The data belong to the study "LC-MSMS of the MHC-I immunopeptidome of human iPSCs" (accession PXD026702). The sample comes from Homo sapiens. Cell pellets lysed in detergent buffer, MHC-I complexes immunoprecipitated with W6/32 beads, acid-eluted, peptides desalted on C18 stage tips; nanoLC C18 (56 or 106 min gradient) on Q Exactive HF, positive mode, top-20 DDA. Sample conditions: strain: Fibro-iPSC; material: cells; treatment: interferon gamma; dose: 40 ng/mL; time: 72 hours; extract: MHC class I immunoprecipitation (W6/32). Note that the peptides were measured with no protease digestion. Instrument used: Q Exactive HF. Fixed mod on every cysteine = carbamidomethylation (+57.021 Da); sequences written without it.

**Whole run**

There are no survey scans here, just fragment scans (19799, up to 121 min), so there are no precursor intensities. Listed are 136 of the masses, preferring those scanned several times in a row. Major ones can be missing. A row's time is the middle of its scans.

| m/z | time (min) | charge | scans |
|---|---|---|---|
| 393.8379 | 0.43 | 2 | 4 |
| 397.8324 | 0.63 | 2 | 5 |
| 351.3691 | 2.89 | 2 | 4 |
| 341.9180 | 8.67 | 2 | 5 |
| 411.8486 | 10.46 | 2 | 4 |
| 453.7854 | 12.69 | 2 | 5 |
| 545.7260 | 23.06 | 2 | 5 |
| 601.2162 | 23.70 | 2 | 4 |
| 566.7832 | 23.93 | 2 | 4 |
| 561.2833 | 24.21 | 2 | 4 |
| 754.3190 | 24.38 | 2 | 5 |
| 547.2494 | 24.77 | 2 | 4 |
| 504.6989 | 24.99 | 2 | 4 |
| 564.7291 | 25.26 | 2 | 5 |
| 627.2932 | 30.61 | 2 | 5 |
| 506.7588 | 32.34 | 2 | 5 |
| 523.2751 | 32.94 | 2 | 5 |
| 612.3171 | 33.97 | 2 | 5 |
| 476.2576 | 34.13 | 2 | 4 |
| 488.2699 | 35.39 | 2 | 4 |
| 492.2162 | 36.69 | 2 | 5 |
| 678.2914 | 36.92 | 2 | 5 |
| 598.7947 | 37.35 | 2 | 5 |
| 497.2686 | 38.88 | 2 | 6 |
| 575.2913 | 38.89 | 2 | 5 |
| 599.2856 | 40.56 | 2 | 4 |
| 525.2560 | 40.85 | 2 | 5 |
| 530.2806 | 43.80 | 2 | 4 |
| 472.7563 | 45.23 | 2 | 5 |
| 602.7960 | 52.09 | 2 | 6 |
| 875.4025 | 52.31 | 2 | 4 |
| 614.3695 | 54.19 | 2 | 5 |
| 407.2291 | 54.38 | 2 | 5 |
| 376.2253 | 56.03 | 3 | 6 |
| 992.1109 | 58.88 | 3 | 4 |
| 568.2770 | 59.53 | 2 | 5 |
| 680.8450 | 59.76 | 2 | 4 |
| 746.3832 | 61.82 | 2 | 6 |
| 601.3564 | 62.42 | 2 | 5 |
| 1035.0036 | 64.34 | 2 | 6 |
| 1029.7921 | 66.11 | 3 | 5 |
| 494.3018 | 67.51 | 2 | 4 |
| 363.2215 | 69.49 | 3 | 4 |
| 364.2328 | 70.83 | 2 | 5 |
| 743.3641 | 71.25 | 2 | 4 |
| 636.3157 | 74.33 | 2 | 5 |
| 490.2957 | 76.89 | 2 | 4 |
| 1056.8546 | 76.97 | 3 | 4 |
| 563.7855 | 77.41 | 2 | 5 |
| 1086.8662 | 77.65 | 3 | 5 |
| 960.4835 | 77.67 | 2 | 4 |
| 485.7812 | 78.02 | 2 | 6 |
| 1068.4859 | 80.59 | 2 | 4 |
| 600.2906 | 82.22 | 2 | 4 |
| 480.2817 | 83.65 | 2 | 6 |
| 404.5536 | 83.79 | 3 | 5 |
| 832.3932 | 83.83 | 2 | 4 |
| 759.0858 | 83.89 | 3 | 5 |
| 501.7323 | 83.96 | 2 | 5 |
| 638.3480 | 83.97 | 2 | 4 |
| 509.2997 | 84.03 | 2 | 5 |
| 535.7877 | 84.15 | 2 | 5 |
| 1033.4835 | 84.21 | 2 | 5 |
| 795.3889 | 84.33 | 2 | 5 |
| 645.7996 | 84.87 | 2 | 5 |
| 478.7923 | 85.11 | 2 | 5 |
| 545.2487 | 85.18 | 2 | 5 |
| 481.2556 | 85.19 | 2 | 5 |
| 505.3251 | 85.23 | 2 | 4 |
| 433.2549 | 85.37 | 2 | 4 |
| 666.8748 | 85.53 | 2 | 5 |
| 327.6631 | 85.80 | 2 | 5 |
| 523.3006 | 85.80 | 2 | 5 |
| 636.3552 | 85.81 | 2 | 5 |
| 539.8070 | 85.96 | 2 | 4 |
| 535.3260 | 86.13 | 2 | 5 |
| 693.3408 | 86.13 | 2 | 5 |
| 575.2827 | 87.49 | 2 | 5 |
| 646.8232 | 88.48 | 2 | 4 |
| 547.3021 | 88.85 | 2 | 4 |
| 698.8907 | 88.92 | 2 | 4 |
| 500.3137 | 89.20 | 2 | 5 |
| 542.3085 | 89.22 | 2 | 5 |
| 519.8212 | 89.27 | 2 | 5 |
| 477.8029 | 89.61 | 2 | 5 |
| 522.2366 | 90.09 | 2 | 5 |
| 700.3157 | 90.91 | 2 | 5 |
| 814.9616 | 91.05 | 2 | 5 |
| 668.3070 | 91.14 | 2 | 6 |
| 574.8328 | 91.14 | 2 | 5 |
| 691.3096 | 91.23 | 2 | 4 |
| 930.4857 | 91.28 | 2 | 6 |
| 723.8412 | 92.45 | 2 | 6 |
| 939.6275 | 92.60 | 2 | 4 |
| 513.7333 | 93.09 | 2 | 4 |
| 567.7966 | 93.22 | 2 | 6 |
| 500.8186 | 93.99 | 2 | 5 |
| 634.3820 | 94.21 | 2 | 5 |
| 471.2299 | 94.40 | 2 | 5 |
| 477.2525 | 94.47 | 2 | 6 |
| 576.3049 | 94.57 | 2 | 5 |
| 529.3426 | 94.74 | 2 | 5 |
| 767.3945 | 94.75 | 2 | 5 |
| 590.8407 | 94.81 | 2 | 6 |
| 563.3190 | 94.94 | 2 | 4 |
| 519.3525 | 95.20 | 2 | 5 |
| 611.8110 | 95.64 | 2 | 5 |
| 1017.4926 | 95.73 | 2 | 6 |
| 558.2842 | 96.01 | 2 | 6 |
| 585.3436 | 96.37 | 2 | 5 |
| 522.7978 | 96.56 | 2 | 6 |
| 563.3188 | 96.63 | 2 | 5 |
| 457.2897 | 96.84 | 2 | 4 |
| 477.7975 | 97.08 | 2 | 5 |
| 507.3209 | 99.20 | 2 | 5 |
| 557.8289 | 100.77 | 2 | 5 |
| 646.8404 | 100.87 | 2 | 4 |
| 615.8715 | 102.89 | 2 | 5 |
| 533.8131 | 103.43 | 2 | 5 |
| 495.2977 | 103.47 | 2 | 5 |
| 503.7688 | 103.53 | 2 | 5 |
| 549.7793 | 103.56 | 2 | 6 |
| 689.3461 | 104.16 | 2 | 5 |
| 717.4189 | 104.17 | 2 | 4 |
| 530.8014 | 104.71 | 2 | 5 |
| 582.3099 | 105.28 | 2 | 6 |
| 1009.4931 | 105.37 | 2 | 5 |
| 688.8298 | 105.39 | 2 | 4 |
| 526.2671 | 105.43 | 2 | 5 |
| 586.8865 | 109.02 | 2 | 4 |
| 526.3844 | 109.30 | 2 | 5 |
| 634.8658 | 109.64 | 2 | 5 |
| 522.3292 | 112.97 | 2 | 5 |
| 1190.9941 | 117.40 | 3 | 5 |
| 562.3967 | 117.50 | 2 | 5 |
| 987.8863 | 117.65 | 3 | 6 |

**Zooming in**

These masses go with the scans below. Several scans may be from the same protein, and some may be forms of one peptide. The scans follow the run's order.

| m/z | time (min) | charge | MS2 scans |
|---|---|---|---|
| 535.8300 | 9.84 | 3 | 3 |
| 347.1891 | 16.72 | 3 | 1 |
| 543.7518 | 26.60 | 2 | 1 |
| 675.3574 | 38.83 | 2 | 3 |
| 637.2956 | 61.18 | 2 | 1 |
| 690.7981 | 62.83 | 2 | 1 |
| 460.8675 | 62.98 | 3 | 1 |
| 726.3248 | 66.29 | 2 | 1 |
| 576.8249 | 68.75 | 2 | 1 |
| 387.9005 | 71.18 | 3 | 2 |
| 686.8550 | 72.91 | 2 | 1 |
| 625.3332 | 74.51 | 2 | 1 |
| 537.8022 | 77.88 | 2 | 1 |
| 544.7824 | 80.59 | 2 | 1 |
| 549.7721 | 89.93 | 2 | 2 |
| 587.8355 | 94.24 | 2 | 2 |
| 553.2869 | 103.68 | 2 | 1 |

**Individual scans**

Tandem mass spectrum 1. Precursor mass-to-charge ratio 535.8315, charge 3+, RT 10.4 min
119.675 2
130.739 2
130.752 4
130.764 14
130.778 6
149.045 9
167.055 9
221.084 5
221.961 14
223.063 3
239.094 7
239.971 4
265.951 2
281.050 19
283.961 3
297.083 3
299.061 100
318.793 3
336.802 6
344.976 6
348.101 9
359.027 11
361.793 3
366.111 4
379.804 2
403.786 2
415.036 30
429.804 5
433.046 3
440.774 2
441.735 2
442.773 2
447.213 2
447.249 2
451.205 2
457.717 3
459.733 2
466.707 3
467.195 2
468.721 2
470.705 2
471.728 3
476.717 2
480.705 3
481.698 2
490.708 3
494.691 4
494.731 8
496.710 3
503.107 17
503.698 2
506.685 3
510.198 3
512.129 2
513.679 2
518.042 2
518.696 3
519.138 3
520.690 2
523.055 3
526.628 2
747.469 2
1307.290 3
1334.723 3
Assigned peaks: -
Peptide candidates: no reliable match

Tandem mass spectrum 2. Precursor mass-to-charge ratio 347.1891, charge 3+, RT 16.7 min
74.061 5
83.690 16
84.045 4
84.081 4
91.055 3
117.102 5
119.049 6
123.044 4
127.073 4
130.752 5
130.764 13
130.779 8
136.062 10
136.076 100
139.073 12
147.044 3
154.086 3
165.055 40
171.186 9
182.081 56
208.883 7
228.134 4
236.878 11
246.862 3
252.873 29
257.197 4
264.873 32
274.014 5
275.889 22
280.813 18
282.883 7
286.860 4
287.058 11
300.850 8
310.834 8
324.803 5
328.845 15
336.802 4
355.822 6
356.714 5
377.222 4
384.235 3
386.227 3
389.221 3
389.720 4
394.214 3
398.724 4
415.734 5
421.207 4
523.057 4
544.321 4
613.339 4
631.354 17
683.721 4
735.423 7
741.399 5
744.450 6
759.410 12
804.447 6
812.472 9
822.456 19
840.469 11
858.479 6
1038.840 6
Assigned peaks:
74.061,immonium T
84.045,immonium Q-17
84.081,immonium K-17
136.076,immonium Y
182.081,y1
228.134,b2
377.222,b7-18^2+
384.235,b3
386.227,b7^2+
840.469,b8-18
858.479,b8
Peptide candidates:
1) VQRKGTTSY (confidence 0.99)
From: Transcription factor Dp-1 (TFDP1, Q14186) (or a close relative)

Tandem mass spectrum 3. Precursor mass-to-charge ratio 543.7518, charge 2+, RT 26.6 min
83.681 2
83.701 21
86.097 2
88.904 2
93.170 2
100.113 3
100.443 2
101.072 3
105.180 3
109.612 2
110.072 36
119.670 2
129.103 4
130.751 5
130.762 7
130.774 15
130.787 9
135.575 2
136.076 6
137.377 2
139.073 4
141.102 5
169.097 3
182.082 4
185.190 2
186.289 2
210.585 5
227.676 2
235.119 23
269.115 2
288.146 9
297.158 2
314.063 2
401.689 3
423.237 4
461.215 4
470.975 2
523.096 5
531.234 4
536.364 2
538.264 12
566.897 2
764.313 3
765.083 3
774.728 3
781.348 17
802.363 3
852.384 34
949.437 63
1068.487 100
Assigned peaks:
101.072,immonium Q
110.072,immonium H
141.102,int. PA-28
169.097,int. PA
235.119,b2
288.146,b3-18
297.158,int. PAQ
401.689,b7-18^2+
423.237,y3
461.215,b8^2+
531.234,b5-18
538.264,y4
764.313,y6-17
781.348,y6
802.363,b7-18
852.384,y7
949.437,y8
Peptide candidates:
1) HPAQDDRTF (confidence 0.99)
From: Kinesin-like protein KIF1A (KIF1A, Q12756)

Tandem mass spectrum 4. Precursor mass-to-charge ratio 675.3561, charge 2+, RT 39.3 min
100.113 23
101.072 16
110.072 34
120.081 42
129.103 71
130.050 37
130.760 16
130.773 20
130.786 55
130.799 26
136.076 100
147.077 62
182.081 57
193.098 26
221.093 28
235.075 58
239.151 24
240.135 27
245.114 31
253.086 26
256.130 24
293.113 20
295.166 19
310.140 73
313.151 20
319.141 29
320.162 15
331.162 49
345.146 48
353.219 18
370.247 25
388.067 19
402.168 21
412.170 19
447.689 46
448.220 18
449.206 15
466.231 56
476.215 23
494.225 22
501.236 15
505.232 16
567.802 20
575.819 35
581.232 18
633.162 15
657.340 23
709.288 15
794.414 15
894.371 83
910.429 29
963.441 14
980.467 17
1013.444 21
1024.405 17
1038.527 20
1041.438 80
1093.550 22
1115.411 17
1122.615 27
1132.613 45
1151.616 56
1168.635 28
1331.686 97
Assigned peaks:
101.072,a1
136.076,immonium Y
182.081,y1
239.151,b2-18
240.135,b2-17
295.166,y2
353.219,b3-17
370.247,b3
575.819,b10-18^2+
794.414,b7-18
910.429,b8-17
963.441,y8-17
980.467,y8
1038.527,b9-17
1093.550,y9
1151.616,b10-17
1168.635,b10
Peptide candidates:
1) QKIQDAQDKLY (confidence 0.90)
From: Perilipin-2 (PLIN2, Q99541)

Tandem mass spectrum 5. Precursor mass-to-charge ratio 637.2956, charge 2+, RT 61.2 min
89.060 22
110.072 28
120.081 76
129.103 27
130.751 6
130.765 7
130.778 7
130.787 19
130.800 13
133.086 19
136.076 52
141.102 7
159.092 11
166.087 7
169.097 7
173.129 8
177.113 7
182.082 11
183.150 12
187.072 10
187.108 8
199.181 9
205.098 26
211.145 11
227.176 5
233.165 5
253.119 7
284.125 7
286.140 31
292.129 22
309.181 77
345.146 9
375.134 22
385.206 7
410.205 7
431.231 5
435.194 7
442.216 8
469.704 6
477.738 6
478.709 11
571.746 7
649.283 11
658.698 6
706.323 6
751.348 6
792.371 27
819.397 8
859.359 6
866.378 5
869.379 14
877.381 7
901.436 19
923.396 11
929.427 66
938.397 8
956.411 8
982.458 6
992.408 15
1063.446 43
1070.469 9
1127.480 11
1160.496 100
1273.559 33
Assigned peaks:
110.072,immonium H
136.076,immonium Y
159.092,immonium W
183.150,a2
205.098,y1
211.145,b2
284.125,int. PAD
286.140,int. ADV
292.129,y2
410.205,b8^2+
571.746,y10-18^2+
819.397,b8
877.381,y7
982.458,b9
992.408,y8
1063.446,y9
1160.496,y10
Peptide candidates:
1) LPADVEHGYSW (confidence 0.99)
From: Transmembrane protein 178A (TMEM178A, Q8NBL3)

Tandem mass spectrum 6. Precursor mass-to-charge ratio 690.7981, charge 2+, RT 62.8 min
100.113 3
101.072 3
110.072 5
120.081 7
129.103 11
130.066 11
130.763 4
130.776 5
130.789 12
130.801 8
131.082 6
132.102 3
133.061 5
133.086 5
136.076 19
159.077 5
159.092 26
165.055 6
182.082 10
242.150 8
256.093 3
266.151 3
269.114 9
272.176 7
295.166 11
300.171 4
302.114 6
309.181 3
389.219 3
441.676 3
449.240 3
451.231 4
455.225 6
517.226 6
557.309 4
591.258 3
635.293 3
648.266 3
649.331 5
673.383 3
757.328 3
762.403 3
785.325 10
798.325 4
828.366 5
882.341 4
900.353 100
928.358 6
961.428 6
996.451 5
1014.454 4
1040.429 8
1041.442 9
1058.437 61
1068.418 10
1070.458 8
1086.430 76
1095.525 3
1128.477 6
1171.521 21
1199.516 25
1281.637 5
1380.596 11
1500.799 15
Assigned peaks:
110.072,immonium H
131.082,a2
136.076,immonium Y
159.077,b2
159.092,immonium W
182.082,y1
256.093,b3-18
272.176,int. WL-28
295.166,y2
300.171,int. WL
302.114,int. DW
441.676,b8-18^2+
517.226,b5
591.258,b10-18^2+
648.266,b6
757.328,a7
785.325,b7
882.341,b8-18
900.353,b8
1058.437,a9
1068.418,b9-18
1086.430,b9
1171.521,a10
1199.516,b10
1380.596,prec
Peptide candidates:
1) ASDKDMHDWLY (confidence 0.99)
From: Kinesin-like protein KIF1A (KIF1A, Q12756)

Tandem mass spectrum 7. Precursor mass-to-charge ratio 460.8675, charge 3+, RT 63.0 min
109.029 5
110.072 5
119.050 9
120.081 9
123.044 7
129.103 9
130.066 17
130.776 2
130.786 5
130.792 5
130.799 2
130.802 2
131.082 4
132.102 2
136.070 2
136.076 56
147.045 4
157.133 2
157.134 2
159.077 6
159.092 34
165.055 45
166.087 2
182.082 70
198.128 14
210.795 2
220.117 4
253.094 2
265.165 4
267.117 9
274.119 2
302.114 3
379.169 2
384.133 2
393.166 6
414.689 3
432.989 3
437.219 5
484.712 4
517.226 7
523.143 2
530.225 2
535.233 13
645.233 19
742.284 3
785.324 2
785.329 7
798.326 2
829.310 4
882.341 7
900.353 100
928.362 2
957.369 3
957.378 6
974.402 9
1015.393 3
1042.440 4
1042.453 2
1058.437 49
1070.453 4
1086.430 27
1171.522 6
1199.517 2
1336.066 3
Same neutral mass as scan 6, in a different charge state and at about the same time. Shared peaks include scan 6's b2, b5, b7, b8, b9, b10 and y1.
Assigned peaks:
110.072,immonium H
131.082,a2
136.076,immonium Y
159.077,b2
159.092,immonium W
182.082,y1
253.094,int. HD
274.119,int. DW-28
302.114,int. DW
384.133,int. DMH
393.166,b7^2+
517.226,b5
785.324,b7
882.341,b8-18
900.353,b8
1058.437,a9
1086.430,b9
1171.522,a10
1199.517,b10
Peptide candidates:
1) ASDKDMHDWLY (confidence 0.99)
From: Kinesin-like protein KIF1A (KIF1A, Q12756)

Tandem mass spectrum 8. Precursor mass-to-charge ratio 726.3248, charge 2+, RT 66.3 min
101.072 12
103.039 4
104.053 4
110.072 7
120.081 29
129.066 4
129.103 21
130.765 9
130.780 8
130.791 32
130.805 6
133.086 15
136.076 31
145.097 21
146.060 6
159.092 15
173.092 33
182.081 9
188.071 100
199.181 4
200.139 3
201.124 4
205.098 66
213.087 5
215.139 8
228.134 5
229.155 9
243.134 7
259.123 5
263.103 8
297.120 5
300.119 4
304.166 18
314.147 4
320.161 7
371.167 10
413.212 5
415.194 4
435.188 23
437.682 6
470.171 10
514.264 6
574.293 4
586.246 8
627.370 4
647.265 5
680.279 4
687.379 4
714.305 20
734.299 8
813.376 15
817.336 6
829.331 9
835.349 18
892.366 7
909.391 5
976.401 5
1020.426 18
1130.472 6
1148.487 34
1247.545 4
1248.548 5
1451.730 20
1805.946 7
Assigned peaks:
101.072,immonium Q
120.081,immonium F
145.097,a2
159.092,immonium W
173.092,b2
205.098,y1
300.119,int. PDS
304.166,y2
314.147,int. GQQ
320.161,b3
413.212,int. GQQV
415.194,y3-17
435.188,b4
586.246,int. PDSTGQ
647.265,b6
734.299,b7
817.336,b8-18
835.349,b8
892.366,b9
1020.426,b10
1130.472,b11-18
1148.487,b11
1247.545,b12
1248.548,b12 iso1
Peptide candidates:
1) TAFDPDSTGQQVW (confidence 0.99)
From: Non-lysosomal glucosylceramidase (GBA2, Q9HCG7)

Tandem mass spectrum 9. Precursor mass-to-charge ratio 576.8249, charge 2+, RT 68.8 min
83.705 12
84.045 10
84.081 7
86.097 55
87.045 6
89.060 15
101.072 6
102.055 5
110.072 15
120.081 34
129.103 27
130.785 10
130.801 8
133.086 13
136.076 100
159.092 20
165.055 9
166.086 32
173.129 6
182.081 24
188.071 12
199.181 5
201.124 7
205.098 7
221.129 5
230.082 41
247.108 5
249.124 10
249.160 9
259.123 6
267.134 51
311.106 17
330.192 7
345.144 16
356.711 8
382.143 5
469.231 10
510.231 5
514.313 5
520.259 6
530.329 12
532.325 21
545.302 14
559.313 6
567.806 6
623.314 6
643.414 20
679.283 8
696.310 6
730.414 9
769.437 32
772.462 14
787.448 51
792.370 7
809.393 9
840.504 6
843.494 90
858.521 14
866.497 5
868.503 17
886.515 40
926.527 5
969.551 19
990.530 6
Assigned peaks:
86.097,immonium L/I
110.072,immonium H
120.081,immonium F
166.086,y1
249.124,y2-18
267.134,y2
330.192,b3-18
356.711,b7-18^2+
514.313,b5-18
532.325,b5
769.437,b8-18
787.448,b8
858.521,a9
868.503,b9-18
886.515,b9
969.551,b10-18
Peptide candidates:
1) HPIIAPTGVTF (confidence 0.99)
From: Collagen alpha-2(IV) chain (COL4A2, P08572)

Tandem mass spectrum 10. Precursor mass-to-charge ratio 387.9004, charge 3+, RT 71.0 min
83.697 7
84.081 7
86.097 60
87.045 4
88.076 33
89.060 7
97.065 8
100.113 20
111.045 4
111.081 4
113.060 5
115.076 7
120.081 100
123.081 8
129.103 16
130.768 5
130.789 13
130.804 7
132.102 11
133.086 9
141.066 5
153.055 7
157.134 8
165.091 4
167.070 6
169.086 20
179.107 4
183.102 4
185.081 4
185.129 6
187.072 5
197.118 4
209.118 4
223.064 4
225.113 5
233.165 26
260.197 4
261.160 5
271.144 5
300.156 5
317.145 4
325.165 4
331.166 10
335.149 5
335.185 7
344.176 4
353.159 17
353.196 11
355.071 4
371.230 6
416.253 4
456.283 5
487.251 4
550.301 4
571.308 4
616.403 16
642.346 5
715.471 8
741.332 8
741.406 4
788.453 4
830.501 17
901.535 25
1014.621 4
Assigned peaks:
84.081,immonium K-17
86.097,immonium L/I
120.081,immonium F
132.102,y1
157.134,int. LA-28
185.129,int. LA
187.072,int. AD
233.165,a2
260.197,y2
261.160,b2
300.156,int. LAD
456.283,int. VDKL
616.403,y5
715.471,y6
830.501,y7
901.535,y8
1014.621,y9
Peptide candidates:
1) FLADVDKLKL (confidence 0.99)
From: Cytoskeleton-associated protein 5 (CKAP5, Q14008)

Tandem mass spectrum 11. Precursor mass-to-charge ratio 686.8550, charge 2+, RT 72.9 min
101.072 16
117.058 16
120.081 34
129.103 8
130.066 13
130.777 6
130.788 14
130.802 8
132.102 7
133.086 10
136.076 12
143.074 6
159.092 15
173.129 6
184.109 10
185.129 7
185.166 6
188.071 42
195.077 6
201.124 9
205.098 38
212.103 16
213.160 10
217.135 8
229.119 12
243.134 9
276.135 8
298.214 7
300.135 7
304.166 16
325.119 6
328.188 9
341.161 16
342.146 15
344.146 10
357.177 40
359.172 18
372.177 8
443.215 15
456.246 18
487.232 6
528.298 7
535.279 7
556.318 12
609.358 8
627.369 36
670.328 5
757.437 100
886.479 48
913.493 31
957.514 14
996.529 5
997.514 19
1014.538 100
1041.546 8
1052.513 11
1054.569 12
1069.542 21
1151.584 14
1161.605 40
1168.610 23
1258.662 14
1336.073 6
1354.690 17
Assigned peaks:
101.072,immonium Q
120.081,immonium F
159.092,immonium W
173.129,int. TV-28
184.109,a2
195.077,b2-17
201.124,int. TV
205.098,y1
212.103,b2
276.135,int. FQ
304.166,y2
341.161,b3-18
342.146,b3-17
359.172,b3
487.232,b4
535.279,b9^2+
757.437,y6
886.479,y7
996.529,y8-18
997.514,y8-17
1014.538,y8
1041.546,a9
1052.513,b9-17
1069.542,b9
1151.584,b10-17
1161.605,y9
1168.610,b10
1258.662,y10
Peptide candidates:
1) NPFQEPRTVVW (confidence 0.99)
From: AP-5 complex subunit sigma-1 (AP5S1, Q9NUS5)

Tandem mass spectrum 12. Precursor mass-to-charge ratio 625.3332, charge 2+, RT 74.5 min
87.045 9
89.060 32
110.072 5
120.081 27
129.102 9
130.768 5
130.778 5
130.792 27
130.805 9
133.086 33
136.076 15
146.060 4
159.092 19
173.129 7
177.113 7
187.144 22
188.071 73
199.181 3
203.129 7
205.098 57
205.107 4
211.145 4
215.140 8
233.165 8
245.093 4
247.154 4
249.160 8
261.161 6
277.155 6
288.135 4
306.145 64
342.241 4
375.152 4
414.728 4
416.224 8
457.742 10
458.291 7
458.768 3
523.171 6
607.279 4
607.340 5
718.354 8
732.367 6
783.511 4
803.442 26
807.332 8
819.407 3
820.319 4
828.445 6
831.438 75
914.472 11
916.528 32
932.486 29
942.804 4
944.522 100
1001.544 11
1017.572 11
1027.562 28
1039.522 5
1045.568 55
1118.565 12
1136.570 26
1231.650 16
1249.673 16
Assigned peaks:
136.076,immonium Y
159.092,immonium W
187.144,int. LT-28
205.098,y1
211.145,b2
215.140,int. LT
288.135,y2-18
306.145,y2
416.224,b7^2+
718.354,int. PYRDSV
732.367,b6
803.442,a7
831.438,b7
916.528,a8
944.522,b8
1017.572,a9
1027.562,b9-18
1039.522,y8
1045.568,b9
1118.565,y9-18
1136.570,y9
Peptide candidates:
1) IPYRDSVLTW (confidence 0.99)
From: Kinesin-like protein KIF1A (KIF1A, Q12756) (or a close relative)

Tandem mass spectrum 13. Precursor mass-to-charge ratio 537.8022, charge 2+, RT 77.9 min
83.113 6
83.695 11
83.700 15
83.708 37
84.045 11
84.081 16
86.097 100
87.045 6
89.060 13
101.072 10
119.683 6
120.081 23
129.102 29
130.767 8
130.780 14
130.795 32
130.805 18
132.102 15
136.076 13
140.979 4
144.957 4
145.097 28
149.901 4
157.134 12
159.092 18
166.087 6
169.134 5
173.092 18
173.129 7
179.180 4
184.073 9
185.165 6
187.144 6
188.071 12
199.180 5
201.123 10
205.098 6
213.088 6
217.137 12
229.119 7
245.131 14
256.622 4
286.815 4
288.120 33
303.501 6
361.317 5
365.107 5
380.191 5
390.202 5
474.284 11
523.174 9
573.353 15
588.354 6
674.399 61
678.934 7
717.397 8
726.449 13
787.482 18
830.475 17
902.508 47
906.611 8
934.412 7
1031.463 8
Assigned peaks:
86.097,immonium L/I
145.097,a2
159.092,immonium W
173.092,b2
173.129,int. TV-28
201.123,int. TV
205.098,y1
229.119,int. DI
288.120,b3
474.284,y3
573.353,y4
674.399,y5
787.482,y6
902.508,y7
Peptide candidates:
1) TADITVLRW (confidence 0.99)
From: Intraflagellar transport protein 140 homolog (IFT140, Q96RY7)

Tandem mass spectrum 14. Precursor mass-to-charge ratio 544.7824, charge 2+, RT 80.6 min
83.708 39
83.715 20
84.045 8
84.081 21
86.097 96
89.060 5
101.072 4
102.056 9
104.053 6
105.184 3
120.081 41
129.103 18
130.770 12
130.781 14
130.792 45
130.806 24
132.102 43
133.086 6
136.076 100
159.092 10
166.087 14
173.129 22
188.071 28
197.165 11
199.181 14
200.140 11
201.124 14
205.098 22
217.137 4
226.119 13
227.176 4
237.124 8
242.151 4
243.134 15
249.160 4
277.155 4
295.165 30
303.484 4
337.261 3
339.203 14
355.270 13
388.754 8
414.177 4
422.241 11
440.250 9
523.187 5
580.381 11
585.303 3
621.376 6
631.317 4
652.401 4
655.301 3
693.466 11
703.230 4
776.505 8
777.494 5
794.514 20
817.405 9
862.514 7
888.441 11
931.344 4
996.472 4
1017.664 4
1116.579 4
Assigned peaks:
86.097,immonium L/I
104.053,immonium M
132.102,y1
159.092,immonium W
173.129,a2
201.124,b2
817.405,y6
888.441,y7
Peptide candidates:
1) SLAWDMPRI (confidence 0.60)
From: Non-lysosomal glucosylceramidase (GBA2, Q9HCG7), if the peptide is right

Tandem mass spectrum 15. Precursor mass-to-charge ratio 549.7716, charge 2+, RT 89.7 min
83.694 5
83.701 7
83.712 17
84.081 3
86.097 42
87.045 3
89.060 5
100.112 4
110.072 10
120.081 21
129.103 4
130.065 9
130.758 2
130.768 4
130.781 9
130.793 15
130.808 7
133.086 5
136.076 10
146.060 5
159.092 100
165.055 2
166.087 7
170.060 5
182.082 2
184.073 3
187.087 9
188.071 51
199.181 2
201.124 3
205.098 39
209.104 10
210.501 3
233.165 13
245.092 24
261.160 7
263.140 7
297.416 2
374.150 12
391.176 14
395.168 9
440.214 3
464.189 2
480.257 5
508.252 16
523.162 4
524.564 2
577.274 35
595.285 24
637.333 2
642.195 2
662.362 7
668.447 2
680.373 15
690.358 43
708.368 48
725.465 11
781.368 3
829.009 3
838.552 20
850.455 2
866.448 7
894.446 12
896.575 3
Assigned peaks:
86.097,immonium L/I
110.072,immonium H
159.092,immonium W
187.087,y1-18
201.124,int. LS
205.098,y1
209.104,b2
391.176,y2
395.168,b4
480.257,a5
508.252,b5
577.274,b6-18
595.285,b6
680.373,a7
690.358,b7-18
708.368,b7
866.448,a8
894.446,b8
Peptide candidates:
1) HAADLSLWW (confidence 0.99)
From: Solute carrier family 15 member 4 (SLC15A4, Q8N697)

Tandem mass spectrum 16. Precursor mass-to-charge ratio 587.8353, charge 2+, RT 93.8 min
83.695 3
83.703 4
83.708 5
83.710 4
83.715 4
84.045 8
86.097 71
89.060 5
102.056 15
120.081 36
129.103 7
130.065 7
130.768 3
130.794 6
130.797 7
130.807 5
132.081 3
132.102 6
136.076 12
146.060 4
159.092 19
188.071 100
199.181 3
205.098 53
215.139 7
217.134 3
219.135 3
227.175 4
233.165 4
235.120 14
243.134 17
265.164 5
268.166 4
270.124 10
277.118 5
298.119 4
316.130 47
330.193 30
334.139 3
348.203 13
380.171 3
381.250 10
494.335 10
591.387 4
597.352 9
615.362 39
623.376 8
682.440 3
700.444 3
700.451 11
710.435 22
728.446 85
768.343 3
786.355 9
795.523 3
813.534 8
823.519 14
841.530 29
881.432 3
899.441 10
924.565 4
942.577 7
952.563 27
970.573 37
Assigned peaks:
84.045,immonium E-18
86.097,immonium L/I
102.056,immonium E
159.092,immonium W
199.181,int. LI-28
205.098,y1
215.139,int. LE-28
227.175,int. LI
235.120,b2
243.134,int. LE
268.166,int. LPG
316.130,y2-18
330.193,b3-18
334.139,y2
348.203,b3
381.250,int. LPGL
494.335,int. PGLIL
591.387,int. PLPGLI
597.352,b6-18
615.362,b6
623.376,int. PGLILE
700.451,a7
710.435,b7-18
728.446,b7
813.534,a8
823.519,b8-18
841.530,b8
942.577,a9
952.563,b9-18
970.573,b9
Peptide candidates:
1) HPLPGLILEW (confidence 0.99)
From: DNA polymerase theta (POLQ, O75417)

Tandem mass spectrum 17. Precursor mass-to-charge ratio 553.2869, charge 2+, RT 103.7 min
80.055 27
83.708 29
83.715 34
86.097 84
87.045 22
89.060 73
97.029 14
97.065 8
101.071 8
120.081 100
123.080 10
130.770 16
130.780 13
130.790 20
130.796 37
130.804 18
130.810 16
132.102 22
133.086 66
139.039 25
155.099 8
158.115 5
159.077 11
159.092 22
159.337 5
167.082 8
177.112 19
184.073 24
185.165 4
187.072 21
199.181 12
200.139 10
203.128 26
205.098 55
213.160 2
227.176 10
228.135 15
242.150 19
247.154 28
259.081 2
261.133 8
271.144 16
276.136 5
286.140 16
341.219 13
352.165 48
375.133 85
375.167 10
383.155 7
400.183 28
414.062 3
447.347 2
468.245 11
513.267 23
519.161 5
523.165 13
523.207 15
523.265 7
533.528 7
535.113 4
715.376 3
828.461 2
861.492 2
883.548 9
Assigned peaks:
86.097,immonium L/I
101.071,immonium Q
120.081,immonium F
159.077,a2
159.092,immonium W
187.072,b2
205.098,y1
286.140,b3
341.219,int. NIL
352.165,y2
383.155,b4-17
400.183,b4
513.267,b5
Peptide candidates:
1) DAVNILQFW (confidence 0.99)
From: A-kinase anchor protein 10, mitochondrial (AKAP10, O43572)

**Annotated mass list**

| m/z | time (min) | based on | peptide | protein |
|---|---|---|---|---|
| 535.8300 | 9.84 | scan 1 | unlabelled | - |
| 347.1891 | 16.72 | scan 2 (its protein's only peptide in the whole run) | VQRKGTTSY | TFDP1 (or a close relative) (rests on one peptide) |
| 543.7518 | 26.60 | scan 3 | HPAQDDRTF | KIF1A |
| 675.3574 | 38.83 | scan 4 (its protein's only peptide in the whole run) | QKIQDAQDKLY | PLIN2 (rests on one peptide) |
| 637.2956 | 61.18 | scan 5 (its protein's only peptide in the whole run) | LPADVEHGYSW | TMEM178A (rests on one peptide) |
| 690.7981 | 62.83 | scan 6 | ASDKDMHDWLY | KIF1A |
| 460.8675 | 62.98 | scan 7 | ASDKDMHDWLY | KIF1A |
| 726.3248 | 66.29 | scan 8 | TAFDPDSTGQQVW | GBA2 |
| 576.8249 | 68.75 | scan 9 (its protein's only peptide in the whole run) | HPIIAPTGVTF | COL4A2 (rests on one peptide) |
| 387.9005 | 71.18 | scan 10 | FLADVDKLKL | CKAP5 |
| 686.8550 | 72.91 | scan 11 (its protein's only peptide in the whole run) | NPFQEPRTVVW | AP5S1 (rests on one peptide) |
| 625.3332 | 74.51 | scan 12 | IPYRDSVLTW | KIF1A (or a close relative) |
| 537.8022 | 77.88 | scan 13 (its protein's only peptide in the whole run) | TADITVLRW | IFT140 (rests on one peptide) |
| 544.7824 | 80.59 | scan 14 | SLAWDMPRI (uncertain) | GBA2, if the peptide is right |
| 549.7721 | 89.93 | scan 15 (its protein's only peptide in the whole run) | HAADLSLWW | SLC15A4 (rests on one peptide) |
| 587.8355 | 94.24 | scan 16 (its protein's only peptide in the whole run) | HPLPGLILEW | POLQ (rests on one peptide) |
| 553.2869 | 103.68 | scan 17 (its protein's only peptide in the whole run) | DAVNILQFW | AKAP10 (rests on one peptide) |

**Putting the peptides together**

- Scans 3, 6, 7 and 12: 3 peptides of Kinesin-like protein KIF1A (KIF1A, Q12756). These scans cover residues 304-313, 1229-1237 and 1656-1666 of its 1690 residues. 1 of the peptides could also come from a close relative.